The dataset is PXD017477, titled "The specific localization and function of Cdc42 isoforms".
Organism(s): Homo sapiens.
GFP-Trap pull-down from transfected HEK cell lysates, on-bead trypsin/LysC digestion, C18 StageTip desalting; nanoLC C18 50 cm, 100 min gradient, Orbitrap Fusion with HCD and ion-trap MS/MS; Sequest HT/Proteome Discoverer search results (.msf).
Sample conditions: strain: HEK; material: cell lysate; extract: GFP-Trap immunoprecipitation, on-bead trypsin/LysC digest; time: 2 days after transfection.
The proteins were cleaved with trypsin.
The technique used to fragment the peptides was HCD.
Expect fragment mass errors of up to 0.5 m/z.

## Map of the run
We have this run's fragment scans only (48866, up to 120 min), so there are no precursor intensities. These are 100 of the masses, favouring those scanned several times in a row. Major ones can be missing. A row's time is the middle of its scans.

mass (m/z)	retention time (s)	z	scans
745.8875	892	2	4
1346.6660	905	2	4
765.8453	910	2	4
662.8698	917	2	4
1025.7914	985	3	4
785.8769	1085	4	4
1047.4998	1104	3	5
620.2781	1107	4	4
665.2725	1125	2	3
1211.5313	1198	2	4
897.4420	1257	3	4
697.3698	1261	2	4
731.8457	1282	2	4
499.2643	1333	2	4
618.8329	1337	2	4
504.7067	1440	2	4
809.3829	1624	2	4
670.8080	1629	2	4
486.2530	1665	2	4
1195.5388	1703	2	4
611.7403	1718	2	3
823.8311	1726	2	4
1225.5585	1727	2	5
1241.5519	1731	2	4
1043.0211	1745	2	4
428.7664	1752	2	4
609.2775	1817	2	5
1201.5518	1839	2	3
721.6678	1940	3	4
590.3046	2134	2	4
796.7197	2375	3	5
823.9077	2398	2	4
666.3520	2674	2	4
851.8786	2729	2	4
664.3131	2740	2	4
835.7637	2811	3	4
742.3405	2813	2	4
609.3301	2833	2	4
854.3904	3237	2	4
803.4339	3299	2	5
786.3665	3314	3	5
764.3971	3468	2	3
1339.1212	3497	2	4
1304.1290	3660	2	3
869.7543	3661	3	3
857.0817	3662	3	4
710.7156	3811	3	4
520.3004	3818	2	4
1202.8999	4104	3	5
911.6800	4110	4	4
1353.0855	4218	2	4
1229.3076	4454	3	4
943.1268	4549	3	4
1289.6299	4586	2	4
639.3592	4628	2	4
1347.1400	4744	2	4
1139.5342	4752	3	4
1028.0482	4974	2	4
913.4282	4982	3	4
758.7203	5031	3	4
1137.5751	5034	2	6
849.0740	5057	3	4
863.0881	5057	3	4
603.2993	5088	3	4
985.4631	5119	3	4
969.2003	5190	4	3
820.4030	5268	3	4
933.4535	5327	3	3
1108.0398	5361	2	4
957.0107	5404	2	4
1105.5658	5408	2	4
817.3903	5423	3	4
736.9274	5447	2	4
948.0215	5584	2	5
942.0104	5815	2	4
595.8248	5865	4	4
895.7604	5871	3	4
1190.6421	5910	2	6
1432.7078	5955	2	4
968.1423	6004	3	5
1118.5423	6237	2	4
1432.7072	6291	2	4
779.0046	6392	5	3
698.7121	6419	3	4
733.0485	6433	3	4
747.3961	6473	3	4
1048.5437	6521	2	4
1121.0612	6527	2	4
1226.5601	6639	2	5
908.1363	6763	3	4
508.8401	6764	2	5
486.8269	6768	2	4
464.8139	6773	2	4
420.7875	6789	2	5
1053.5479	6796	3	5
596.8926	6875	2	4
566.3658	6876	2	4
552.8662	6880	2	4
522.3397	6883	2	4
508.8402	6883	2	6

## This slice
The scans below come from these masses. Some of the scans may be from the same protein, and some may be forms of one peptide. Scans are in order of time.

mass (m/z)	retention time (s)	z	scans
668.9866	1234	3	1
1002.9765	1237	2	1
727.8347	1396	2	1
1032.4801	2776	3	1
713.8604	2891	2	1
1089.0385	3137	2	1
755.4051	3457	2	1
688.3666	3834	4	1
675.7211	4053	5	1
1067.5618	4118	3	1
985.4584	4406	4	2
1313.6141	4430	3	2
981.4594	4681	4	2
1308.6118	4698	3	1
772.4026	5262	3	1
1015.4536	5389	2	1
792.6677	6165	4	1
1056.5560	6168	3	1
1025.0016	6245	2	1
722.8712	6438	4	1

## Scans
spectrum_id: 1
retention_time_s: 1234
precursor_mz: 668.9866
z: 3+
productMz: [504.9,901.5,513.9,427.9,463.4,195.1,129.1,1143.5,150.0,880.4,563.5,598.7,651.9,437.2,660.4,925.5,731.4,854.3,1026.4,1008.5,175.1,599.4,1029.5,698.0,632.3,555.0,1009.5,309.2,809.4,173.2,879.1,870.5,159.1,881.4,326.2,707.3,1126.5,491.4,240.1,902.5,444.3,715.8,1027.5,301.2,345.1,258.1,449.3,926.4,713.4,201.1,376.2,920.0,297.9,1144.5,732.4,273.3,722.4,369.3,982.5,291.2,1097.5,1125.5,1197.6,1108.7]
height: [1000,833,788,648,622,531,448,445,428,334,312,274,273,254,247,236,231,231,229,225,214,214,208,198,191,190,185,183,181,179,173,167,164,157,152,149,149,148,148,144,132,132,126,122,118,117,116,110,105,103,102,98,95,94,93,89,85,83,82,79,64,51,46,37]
Peptide call: HYRGPAGDATVASEKESVM [very strong]
Peak annotations: y1 150.0, b2 301.2, b8^2 427.9, b9^2 463.4, b10-H2O^2 504.9, b10^2 513.9, b11^2 563.5, b12^2 598.7, y14^2 or b14-H2O^2 698.0, b14^2 707.3, y6 722.4, y7 809.4, b8 854.3, b17^2 879.1, y8 880.4, y8 13C 881.4, b9 or y18-H2O^2 925.5, b10-H2O 1008.5, b10 1026.4, b10 13C 1027.5, a11 1097.5, b11 1125.5

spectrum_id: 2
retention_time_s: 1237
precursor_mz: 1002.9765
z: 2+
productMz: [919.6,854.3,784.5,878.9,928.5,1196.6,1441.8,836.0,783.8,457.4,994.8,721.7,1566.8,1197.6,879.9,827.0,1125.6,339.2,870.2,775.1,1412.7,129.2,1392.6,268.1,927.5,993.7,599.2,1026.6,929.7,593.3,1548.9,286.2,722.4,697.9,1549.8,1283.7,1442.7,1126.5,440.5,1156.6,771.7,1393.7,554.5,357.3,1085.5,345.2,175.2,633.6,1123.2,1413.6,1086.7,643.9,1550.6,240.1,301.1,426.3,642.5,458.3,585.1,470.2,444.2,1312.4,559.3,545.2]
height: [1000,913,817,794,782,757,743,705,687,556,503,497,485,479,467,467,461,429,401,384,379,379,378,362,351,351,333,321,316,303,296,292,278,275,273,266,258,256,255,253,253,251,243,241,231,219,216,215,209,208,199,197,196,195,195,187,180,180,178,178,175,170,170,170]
The same neutral mass as scan 1, in a different charge state and at about the same time. The peaks in common include scan 1's b2, b8, b10, b11 and b17^2.
Peptide call: HYRGPAGDATVASEKESVM [very strong]
Peak annotations: b2 301.1, b3 457.4, b3 13C 458.3, y5 593.3, b13^2 642.5, y14^2 or b14-H2O^2 697.9, y6 or b7-NH3 722.4, y16^2 775.1, b8 854.3, b17^2 878.9, b18^2 928.5, p-H2O^2 993.7, b10 1026.6, b11 1125.6, b11 13C 1126.5, b12 1196.6, b12 13C 1197.6, b13 1283.7, b14 1412.7, b14 13C 1413.6, y16 1548.9, y16 13C 1549.8

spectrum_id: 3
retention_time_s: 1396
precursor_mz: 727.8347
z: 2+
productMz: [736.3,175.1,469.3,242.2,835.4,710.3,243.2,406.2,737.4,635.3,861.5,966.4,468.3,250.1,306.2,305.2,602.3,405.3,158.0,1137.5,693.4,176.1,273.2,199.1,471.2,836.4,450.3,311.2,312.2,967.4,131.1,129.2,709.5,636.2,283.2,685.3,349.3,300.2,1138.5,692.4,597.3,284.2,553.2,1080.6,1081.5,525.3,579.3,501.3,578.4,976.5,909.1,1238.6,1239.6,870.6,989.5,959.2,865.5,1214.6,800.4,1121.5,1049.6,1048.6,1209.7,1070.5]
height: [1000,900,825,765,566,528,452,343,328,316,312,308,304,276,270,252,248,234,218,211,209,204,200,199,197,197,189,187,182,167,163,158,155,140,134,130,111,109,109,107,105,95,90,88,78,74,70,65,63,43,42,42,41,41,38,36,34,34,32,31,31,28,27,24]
Peptide call: ESTGNMVTGQTVCK [strong]
Peak annotations: b2-H2O 199.1, y2 250.1, b3-H2O 300.2, y3 349.3, y4 450.3, b5-H2O 471.2, y5 578.4, b6-H2O 602.3, y6 635.3, y6 13C 636.2, y7 736.3, y7 13C 737.4, y8 835.4, y8 13C 836.4, y9 966.4, y9 13C 967.4, y10 1080.6, y11 1137.5, y11 13C 1138.5, y12 1238.6

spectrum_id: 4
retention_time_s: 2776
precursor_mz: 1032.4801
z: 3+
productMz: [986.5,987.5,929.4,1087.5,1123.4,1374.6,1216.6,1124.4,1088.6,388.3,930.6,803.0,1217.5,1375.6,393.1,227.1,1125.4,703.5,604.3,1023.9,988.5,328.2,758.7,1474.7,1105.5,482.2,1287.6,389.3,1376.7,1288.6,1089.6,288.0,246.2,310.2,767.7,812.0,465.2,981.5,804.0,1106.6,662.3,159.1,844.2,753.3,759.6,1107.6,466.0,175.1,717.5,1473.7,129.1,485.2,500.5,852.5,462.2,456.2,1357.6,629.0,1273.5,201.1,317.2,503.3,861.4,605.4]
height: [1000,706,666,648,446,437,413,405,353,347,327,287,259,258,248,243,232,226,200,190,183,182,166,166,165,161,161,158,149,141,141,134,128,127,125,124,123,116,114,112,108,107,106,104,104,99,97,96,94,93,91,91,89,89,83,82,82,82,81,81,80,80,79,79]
Peptide call: EASACPGHVEAAPETTAVSAETGPEVTDAAAR [strong]
Peak annotations: y3^2 159.1, y1 175.1, b2 201.1, y2 246.2, b3 288.0, y3 317.2, y4 388.3, b5 462.2, y9^2 465.2, y5-H2O 485.2, y5 503.3, y6 604.3, y6 13C 605.4, y7 703.5, b8 753.3, b17-H2O^2 803.0, b17^2 812.0, b18-H2O^2 or b9 852.5, b18^2 861.4, y9 929.4, y9 13C 930.6, b10 981.5, y10 986.5, y10 13C 987.5, y11 1087.5, y11 13C 1088.6, b12-H2O 1105.5, b12-H2O 13C 1106.6, b12 1123.4, y12 1216.6, y12 13C 1217.5, y13 1287.6, y13 13C 1288.6, y14-NH3 1357.6, y14 1374.6, y14 13C 1375.6, y15 1473.7, y31-H2O^2 1474.7

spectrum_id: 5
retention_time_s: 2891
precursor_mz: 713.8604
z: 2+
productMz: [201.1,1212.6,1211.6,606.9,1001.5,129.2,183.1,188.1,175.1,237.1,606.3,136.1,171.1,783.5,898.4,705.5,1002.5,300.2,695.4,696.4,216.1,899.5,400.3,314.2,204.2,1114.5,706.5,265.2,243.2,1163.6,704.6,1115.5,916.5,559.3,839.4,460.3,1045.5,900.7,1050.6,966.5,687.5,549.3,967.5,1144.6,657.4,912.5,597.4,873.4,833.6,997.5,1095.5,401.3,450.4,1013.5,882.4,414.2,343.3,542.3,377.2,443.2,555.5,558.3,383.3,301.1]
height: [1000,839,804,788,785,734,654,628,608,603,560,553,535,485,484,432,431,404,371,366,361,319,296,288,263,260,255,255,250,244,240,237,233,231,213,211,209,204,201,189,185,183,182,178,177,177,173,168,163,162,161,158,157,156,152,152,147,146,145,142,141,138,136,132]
Peptide call: NTPLCDSFVFRK [strong]
Peak annotations: y1-H2O 129.2, a2 188.1, b2 216.1, y3 450.4, y4 549.3, y10^2 606.3, y5 696.4, y6 783.5, y7 898.4, y7 13C 899.5, y8 1001.5, y8 13C 1002.5, y9 1114.5, y10 1211.6

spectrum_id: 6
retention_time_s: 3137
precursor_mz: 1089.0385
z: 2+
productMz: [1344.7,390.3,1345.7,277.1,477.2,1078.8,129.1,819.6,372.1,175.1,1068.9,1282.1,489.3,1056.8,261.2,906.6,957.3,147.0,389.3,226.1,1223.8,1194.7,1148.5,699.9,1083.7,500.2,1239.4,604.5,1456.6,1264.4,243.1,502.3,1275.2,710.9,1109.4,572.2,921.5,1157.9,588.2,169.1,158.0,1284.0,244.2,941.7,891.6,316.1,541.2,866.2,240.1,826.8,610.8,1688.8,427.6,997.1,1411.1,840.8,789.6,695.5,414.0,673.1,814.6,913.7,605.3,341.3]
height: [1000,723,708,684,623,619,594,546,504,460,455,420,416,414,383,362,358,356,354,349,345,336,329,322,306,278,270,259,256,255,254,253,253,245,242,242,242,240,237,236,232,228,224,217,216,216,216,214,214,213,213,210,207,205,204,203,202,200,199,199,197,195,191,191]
Peptide call: EFLVSEQPVNQSTQISENK [very strong]
Peak annotations: y1-H2O 129.1, y1 147.0, y2-H2O 243.1, y2 261.2, b2 277.1, y3 or b3 390.3, y4 477.2, b4 489.3, y5-H2O 572.2, y12^2 673.1, y7 819.6, y8 906.6, y10 1148.5, y12 1344.7, y12 13C 1345.7, y15 1688.8

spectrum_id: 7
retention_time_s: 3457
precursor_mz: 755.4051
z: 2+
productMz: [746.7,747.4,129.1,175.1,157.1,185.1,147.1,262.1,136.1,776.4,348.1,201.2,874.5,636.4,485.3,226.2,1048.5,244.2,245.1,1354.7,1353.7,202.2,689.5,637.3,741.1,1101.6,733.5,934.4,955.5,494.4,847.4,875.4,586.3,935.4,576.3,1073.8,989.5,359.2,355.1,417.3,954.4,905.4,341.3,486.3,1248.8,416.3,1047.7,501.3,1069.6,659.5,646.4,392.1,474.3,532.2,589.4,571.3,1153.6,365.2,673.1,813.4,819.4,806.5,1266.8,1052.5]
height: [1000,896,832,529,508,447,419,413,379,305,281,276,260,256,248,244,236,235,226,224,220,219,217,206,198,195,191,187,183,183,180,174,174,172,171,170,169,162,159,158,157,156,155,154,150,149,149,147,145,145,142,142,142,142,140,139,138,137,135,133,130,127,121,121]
Peptide call: RSLTSSLENIFSR [very strong]
Peak annotations: a1 129.1, y1-H2O 157.1, y1 175.1, b2-H2O 226.2, b2 244.2, y2 262.1, y3-NH3 392.1, y5 636.4, p-H2O^2 746.7, b8 874.5, b8 13C 875.4, y9 1052.5, b10 1101.6, y10 1153.6, y11 1266.8, y12 1353.7, y12 13C 1354.7

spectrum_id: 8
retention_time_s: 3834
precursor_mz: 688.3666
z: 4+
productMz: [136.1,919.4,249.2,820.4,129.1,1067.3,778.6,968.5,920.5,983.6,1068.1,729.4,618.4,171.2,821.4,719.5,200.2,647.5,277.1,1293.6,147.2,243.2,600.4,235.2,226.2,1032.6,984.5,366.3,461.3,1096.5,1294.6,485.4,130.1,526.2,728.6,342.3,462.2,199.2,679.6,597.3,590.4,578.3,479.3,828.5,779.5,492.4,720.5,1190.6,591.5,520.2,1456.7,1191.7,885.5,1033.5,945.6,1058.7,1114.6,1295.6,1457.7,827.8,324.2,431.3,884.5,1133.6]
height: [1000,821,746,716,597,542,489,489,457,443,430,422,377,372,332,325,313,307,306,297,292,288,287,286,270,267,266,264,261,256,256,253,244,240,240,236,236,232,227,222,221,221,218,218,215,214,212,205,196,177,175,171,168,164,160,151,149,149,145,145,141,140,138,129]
Peptide call: LYNKVPPNGLVVYCGTIVTEEGKEK [strong]
Peak annotations: y1-H2O 129.1, immonium Y 136.1, y1 147.2, a2 249.2, b2 277.1, y4 461.3, b9^2 492.4, y5 590.4, b5-H2O 600.4, b5 618.4, y12^2 647.5, y19^3 679.6, y6 719.5, y14^2 778.6, y7 820.4, y7 13C 821.4, y15^2 827.8, y16^2 884.5, y8 919.4, y8 13C 920.5, b9 983.6, b9 13C 984.5, y9 1032.6, y9 13C 1033.5, y20^2 1067.3, b10 1096.5, y10 1133.6, y11 1190.6, y11 13C 1191.7, y12 1293.6, y12 13C 1294.6, y13 1456.7

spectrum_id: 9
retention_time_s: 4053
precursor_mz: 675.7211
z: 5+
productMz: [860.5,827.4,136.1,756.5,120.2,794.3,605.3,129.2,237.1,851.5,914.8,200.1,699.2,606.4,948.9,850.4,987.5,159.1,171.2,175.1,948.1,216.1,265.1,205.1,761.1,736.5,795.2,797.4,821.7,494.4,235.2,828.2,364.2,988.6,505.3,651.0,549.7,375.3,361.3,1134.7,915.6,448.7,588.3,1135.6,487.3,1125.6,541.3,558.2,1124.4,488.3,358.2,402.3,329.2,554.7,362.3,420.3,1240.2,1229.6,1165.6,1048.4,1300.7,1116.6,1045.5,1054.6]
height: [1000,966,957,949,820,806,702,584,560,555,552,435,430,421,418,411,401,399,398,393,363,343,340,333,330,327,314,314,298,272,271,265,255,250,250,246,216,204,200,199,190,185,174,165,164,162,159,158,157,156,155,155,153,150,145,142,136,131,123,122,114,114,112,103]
Peptide call: FGTNITYVVIGDGRDEEHAANQHNMPFWR [very strong]
Peak annotations: immonium F 120.2, immonium Y 136.1, immonium W 159.1, y1 175.1, b2 205.1, y2 361.3, b4 420.3, b8^2 448.7, y7^2 494.4, a5 505.3, y8^2 558.2, y4-NH3 588.3, y4 605.3, y10^2 651.0, y17^3 699.2, y5 736.5, y19^3 756.5, y20^3 794.3, b7 797.4, y21^3 827.4, y6 850.4, b16-H2O^2 or y22^3 860.5, y23^3 914.8, y24^3 948.1, y7 987.5, y7 13C 988.6, y17^2 1048.4, b11 1165.6, y9 1229.6, y21^2 1240.2, y10 1300.7

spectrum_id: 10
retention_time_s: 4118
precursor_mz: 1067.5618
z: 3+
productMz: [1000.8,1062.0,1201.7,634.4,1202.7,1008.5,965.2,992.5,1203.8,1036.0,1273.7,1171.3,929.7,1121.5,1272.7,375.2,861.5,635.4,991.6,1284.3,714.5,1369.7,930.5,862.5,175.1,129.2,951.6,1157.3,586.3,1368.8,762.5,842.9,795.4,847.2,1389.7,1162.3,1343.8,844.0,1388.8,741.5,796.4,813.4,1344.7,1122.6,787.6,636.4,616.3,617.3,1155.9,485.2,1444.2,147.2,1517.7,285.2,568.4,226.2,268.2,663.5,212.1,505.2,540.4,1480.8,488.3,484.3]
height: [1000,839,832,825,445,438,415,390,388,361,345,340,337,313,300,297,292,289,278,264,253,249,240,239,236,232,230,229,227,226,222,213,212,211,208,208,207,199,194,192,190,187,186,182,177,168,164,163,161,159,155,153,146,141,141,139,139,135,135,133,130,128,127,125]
Peptide call: QRFFTDNVPALVQGFHAAPQDVKPNYLK [very strong]
Peak annotations: y1-H2O 129.2, y1 147.2, y3^2 212.1, b2-NH3 268.2, b2 285.2, y5-H2O 616.3, y5 634.4, y5 13C 635.4, y6 762.5, b14^2 787.6, b6 795.4, y15^2 842.9, y7 861.5, b16^2 929.7, b17^2 965.2, b18-H2O^2 or b8-NH3 991.6, b18^2 1000.8, b8 1008.5, y10 1201.7, y10 13C 1202.7, y11 1272.7, b23^2 1284.3, y12 1343.8, y12 13C 1344.7, b12 1388.8, b25^2 1389.7, y13 1480.8

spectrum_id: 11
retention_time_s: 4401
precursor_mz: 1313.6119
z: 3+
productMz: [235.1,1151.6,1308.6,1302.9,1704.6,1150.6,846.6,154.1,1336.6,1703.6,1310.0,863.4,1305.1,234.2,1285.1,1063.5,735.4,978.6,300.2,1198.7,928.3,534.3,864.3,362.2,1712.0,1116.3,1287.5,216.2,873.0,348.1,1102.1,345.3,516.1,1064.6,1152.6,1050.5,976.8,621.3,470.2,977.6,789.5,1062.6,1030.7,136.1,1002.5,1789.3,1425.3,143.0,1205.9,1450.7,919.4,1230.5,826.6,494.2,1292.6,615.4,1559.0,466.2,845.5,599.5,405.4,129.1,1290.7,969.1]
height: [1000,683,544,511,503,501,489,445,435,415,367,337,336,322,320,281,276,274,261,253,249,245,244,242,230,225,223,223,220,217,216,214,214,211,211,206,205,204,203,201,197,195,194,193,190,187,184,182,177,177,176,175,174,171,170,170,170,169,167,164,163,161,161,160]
Peptide call: SM[+15.9949]IGEPTNFVHTAHVGSGDLFSGMNSVSSIQNQMQSK [very strong]
Peak annotations: y1-H2O 129.1, y2-H2O 216.2, y2 234.2, b2 235.1, y3-NH3 345.3, b3 348.1, y3 362.2, b5 534.3, b11^2 615.4, y5 621.3, y6 735.4, b8 or y24^3 846.6, y7 863.4, y9 1063.5, y9 13C 1064.6, y10 1150.6, y25^2 1305.1, y12 1336.6, y13 1450.7, y32^2 1703.6, b34^2 1789.3

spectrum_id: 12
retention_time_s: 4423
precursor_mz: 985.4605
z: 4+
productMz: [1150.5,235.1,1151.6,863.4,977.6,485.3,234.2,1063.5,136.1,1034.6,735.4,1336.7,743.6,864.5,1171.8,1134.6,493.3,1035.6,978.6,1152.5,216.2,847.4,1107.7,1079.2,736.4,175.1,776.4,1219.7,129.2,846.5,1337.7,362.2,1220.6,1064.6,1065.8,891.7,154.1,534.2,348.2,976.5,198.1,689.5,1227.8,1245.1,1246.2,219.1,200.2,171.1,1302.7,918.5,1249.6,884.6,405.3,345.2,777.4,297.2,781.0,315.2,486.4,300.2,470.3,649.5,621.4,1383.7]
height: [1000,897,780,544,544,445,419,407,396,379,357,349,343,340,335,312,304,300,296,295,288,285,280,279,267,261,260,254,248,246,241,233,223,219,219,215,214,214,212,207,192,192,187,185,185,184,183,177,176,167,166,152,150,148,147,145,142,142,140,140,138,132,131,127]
Same neutral mass as scan 11, at another charge and at about the same time. The peaks in common include scan 11's y2, y3, y5, y6, y7, y9, y10 and y12.
Peptide call: SM[+15.9949]IGEPTNFVHTAHVGSGDLFSGMNSVSSIQNQMQSK [very strong]
Peak annotations: y2-H2O 216.2, y2 234.2, b2 235.1, y3-NH3 345.2, b3 348.2, y3 362.2, b4 405.3, y4 493.3, b5 534.2, y5 621.4, y6 735.4, b8 846.5, y7 863.4, y7 13C 864.5, y8 976.5, b19^2 977.6, y9 1063.5, y9 13C 1064.6, b21^2 1107.7, y10 1150.5, b24^2 1245.1, y11 1249.6, y12 1336.7, y12 13C 1337.7, b13-H2O 1383.7

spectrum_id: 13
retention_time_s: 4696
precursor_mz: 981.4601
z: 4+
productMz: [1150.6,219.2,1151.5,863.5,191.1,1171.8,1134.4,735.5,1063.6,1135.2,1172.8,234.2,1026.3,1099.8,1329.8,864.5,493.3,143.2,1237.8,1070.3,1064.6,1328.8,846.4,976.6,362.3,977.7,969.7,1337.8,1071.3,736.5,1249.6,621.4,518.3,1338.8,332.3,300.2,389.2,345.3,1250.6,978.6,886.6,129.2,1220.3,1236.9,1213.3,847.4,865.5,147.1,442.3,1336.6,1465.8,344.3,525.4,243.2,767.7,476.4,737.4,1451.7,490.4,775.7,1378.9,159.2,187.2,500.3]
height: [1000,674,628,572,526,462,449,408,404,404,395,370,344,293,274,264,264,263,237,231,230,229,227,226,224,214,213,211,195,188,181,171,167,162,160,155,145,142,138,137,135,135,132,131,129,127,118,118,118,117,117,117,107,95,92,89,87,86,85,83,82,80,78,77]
Compared with scan 12, this peptide measures about 16.00 Da lighter. Shared peaks include scan 12's y5, y6, y7, y8, y9, y10, y11 and y12. Moved by the same mass, divided by the ion's charge: scan 12's b2 to 219.2, b3 to 332.3, b4 to 389.2, b5 to 518.3, b19^2 to 969.7.
Peptide call: SMIGEPTNFVHTAHVGSGDLFSGMNSVSSIQNQMQSK [very strong]
Peak annotations: y1-H2O 129.2, y1 147.1, a2 191.1, b2 219.2, y2 234.2, b3 332.3, y3-H2O 344.3, y3-NH3 345.3, y3 362.3, b4 389.2, a5 490.4, y4 493.3, b5-H2O 500.3, b5 518.3, y5 621.4, y6 735.5, y6 13C 736.5, y7-NH3 846.4, y7-NH3 13C 847.4, y7 863.5, y7 13C 864.5, b19^2 969.7, y8 976.6, b20^2 1026.3, y9 1063.6, y9 13C 1064.6, y30^3 1070.3, b21^2 1099.8, y10 1150.6, y10 13C 1151.5, b23^2 1171.8, y11 1249.6, y11 13C 1250.6, b26-H2O^2 1328.8, y12 1336.6, b26^2 1337.8

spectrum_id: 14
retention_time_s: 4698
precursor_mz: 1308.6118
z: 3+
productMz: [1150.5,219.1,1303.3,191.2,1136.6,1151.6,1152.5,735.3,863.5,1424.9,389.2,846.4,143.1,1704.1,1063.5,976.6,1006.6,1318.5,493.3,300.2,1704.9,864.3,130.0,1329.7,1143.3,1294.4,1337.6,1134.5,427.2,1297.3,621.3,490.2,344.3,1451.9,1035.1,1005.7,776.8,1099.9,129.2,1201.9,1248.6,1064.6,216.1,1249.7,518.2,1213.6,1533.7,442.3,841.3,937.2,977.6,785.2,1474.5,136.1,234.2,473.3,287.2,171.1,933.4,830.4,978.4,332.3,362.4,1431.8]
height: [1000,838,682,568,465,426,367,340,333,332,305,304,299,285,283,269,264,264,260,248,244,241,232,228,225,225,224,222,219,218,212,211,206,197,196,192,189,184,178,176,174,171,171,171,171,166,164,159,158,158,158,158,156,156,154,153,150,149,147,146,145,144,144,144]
Peptide call: SMIGEPTNFVHTAHVGSGDLFSGMNSVSSIQNQMQSK with an M+1 precursor [moderate]; else SMIGEPTNFVHTAHVGSGDLFSGMN[+0.9840]SVSSIQNQMQSK [very weak]
Deamidation and a 13C precursor both add about 1 Da.
Peak annotations, assuming the first: y1-H2O 129.2, y1-NH3 130.0, a2 191.2, y2-H2O 216.1, b2 219.1, y2 234.2, b3 332.3, y3-H2O 344.3, y3 362.4, b4 389.2, a5 490.2, y4 493.3, b5 518.2, y5 621.3, y6 735.3, b8 830.4, y7 863.5, y17^2 937.2, y8 976.6, y9 1063.5, y9 13C 1064.6, b21^2 1099.9, b22^2 1143.3, y10 1150.5, b11 1213.6, b25^2 1294.4, b26^2 1337.6, b29^2 1474.5

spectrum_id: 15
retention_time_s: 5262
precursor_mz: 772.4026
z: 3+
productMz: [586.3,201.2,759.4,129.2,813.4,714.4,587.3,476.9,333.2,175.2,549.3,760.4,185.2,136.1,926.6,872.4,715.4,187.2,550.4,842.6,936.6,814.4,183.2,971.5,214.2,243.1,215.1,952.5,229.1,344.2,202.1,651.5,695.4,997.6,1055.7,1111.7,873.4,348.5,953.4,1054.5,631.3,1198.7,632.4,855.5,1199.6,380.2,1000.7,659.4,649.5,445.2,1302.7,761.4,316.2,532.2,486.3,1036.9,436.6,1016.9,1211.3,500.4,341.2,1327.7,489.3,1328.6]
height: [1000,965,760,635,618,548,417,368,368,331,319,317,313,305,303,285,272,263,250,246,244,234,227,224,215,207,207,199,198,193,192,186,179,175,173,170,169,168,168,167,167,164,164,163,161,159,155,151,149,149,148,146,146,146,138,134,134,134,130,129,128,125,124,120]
Peptide call: no confident match

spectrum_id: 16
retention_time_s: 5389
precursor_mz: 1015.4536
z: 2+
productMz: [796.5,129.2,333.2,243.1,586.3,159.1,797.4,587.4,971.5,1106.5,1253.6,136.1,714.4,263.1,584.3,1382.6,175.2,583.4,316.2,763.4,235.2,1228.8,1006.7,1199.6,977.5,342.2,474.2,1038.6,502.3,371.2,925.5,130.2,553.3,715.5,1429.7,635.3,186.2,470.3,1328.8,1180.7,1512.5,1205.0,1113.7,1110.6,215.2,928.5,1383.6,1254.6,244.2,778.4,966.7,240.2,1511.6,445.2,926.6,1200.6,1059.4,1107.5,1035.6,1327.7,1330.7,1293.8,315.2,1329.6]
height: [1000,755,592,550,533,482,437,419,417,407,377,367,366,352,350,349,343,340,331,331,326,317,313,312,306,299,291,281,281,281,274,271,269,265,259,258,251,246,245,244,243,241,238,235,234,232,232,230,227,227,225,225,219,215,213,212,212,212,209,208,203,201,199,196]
Peptide call: QGFWEEFETLQQQECK [strong]
Peak annotations: y1-H2O 129.2, immonium W 159.1, b2 186.2, b3-H2O 315.2, b3-NH3 316.2, b3 333.2, b4-NH3 502.3, y5 635.3, y6 763.4, y8 977.5, p-H2O^2 1006.7, y9 1106.5, y9 13C 1107.5, y10 1253.6, y10 13C 1254.6, y11 1382.6, y11 13C 1383.6, y12 1511.6, y12 13C 1512.5

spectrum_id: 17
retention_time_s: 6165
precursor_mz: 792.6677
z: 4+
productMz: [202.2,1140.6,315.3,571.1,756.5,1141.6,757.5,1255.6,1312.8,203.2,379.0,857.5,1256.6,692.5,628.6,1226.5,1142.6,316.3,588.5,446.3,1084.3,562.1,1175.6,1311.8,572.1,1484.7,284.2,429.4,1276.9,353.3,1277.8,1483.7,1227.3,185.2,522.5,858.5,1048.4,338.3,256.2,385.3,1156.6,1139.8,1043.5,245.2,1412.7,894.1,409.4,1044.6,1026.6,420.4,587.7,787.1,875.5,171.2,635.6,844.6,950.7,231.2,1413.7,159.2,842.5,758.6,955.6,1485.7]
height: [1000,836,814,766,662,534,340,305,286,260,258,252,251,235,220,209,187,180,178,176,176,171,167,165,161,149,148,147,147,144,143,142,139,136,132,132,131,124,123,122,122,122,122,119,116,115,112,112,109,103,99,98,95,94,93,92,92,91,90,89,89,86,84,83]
Peptide call: SNLMVATGDLAIRFPNLVDPWTPHLYAR [very strong]
Peak annotations: immonium W 159.2, b2 202.2, b3 315.3, y3 409.4, y7^2 429.4, b4 446.3, y4 or y8^2 522.5, y9^2 571.1, y10^2 628.6, y6 756.5, y6 13C 757.5, y7 857.5, y7 13C 858.5, y23^3 875.5, y8-NH3 1026.6, y8 1043.5, y17^2 1048.4, y9 1140.6, y9 13C 1141.6, y21^2 1226.5, y10 1255.6, y10 13C 1256.6, y22^2 1276.9, y26^2 1483.7

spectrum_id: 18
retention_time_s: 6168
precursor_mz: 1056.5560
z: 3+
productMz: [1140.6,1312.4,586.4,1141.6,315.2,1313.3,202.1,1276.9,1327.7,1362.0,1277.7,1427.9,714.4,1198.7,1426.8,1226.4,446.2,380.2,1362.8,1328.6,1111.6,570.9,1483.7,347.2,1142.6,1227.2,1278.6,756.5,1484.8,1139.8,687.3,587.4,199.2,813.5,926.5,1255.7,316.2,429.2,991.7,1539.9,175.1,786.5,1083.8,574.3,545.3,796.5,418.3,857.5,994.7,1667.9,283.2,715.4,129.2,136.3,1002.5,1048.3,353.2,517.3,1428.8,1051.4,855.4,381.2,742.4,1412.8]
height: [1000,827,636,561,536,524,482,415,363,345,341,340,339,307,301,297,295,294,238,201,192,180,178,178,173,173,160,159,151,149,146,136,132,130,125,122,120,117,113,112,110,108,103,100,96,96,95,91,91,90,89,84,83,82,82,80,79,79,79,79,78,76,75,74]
The same neutral mass as scan 17, at another charge and at about the same time. Shared peaks include scan 17's y7, y9, y9^2, y10, y17^2, y21^2, y22^2 and y26^2.
Peptide call: SNLMVATGDLAIRFPNLVDPWTPHLYAR [very strong]
Peak annotations: immonium Y 136.3, y1 175.1, b2 202.1, b3 315.2, a4 418.3, b4-NH3 or y7^2 429.2, b4 446.2, a5 517.3, b5 545.3, y9^2 570.9, y6 756.5, y7 857.5, y16^2 991.7, b10 1002.5, y17^2 1048.3, y18^2 1083.8, y9 1140.6, y9 13C 1141.6, y21^2 1226.4, y10 1255.7, y22^2 1276.9, y23^2 1312.4, y24^2 1362.0, y26^2 1483.7

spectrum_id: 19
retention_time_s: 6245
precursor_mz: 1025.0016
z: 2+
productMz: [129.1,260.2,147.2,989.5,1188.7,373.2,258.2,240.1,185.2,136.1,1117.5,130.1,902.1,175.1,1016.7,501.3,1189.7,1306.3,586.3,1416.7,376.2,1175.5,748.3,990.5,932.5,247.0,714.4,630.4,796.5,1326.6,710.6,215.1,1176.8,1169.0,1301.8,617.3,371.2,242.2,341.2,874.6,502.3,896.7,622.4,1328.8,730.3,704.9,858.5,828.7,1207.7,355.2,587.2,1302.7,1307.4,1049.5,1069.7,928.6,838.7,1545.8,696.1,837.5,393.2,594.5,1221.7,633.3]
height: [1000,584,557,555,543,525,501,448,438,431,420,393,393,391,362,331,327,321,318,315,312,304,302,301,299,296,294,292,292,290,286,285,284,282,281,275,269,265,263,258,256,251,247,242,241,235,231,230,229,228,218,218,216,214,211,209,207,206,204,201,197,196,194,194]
Peptide call: MDEQEDLAKDMLEQLLK [very strong]
Peak annotations: y1-H2O 129.1, y1 147.2, y2-H2O 242.2, b2 247.0, y2 260.2, y3-H2O 355.2, y3 373.2, b3 376.2, y4 501.3, y5 630.4, b5 633.3, b12^2 710.6, b6-H2O 730.3, b6 748.3, y14-H2O^2 828.7, y14^2 837.5, y7 874.6, y15^2 902.1, b8 932.5, y8 989.5, y8 13C 990.5, y9 1117.5, b10 1175.5, y10 1188.7, y10 13C 1189.7, y11 1301.8, y11 13C 1302.7, y12 1416.7, y13 1545.8

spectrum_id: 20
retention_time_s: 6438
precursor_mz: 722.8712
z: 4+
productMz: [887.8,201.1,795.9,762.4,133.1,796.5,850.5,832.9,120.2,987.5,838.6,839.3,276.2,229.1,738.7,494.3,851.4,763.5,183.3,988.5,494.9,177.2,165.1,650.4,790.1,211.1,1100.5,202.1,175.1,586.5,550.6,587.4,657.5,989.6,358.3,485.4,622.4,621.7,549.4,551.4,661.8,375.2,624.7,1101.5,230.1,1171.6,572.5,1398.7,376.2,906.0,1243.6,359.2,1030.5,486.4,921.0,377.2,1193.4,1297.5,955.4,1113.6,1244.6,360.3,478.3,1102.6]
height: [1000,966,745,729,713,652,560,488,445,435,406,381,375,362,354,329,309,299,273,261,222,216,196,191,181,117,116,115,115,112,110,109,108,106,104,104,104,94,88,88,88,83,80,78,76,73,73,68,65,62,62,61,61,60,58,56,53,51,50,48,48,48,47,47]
Peptide call: EVFQTASERVEAEGLAALHSLTACLSR [strong]
Peak annotations: immonium F 120.2, y1 175.1, a2 201.1, b2-H2O 211.1, b2 229.1, y3-NH3 or b3-H2O 358.3, y3 375.2, b3 376.2, y4 478.3, y9^2 494.3, y5 549.4, y11^2 586.5, y6 650.4, y21^3 or b13^2 738.7, y22^3 or y15-H2O^2 762.4, y23^3 795.9, y24^3 838.6, y8 850.5, y8 13C 851.4, y25^3 887.8, y18^2 921.0, y9 987.5, y9 13C 988.5, b9-H2O 1030.5, y10 1100.5, y10 13C 1101.5, y11 1171.6, y23^2 1193.4

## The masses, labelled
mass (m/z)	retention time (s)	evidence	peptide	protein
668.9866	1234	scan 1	HYRGPAGDATVASEKESVM	SLC1A5
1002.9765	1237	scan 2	HYRGPAGDATVASEKESVM	SLC1A5
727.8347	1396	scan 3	ESTGNMVTGQTVCK	NCAPD2
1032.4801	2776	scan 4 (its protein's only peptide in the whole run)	EASACPGHVEAAPETTAVSAETGPEVTDAAAR	MGARP (rests on one peptide)
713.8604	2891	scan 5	NTPLCDSFVFRK	ACSL3
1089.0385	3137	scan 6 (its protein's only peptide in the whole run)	EFLVSEQPVNQSTQISENK	CRYBG3 (rests on one peptide)
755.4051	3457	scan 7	RSLTSSLENIFSR	TBC1D4
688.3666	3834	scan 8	LYNKVPPNGLVVYCGTIVTEEGKEK	ETF1
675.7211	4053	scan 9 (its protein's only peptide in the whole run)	FGTNITYVVIGDGRDEEHAANQHNMPFWR	EYA4 (or a close relative) (rests on one peptide)
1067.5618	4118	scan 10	QRFFTDNVPALVQGFHAAPQDVKPNYLK	MMS19
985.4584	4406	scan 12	SM[+15.9949]IGEPTNFVHTAHVGSGDLFSGMNSVSSIQNQMQSK	CDC42SE2
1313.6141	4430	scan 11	SM[+15.9949]IGEPTNFVHTAHVGSGDLFSGMNSVSSIQNQMQSK	CDC42SE2
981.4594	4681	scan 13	SMIGEPTNFVHTAHVGSGDLFSGMNSVSSIQNQMQSK	CDC42SE2
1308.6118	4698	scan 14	SMIGEPTNFVHTAHVGSGDLFSGMNSVSSIQNQMQSK with an M+1 precursor (uncertain)	CDC42SE2
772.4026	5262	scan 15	unassigned	-
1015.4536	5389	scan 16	QGFWEEFETLQQQECK	PTPN11
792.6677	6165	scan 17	SNLMVATGDLAIRFPNLVDPWTPHLYAR	NCAPD2
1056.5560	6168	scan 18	SNLMVATGDLAIRFPNLVDPWTPHLYAR	NCAPD2
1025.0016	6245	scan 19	MDEQEDLAKDMLEQLLK	DAAM2
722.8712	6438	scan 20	EVFQTASERVEAEGLAALHSLTACLSR	MMS19

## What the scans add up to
- Scans 3, 17 and 18: 2 peptides of Condensin complex subunit 1 (NCAPD2, Q15021). These scans cover residues 584-597 and 1073-1100 of its 1401 residues.
- Scans 10 and 20: 2 peptides of MMS19 nucleotide excision repair protein homolog (MMS19, Q96T76). These scans cover residues 308-334 and 866-893 of its 1030 residues.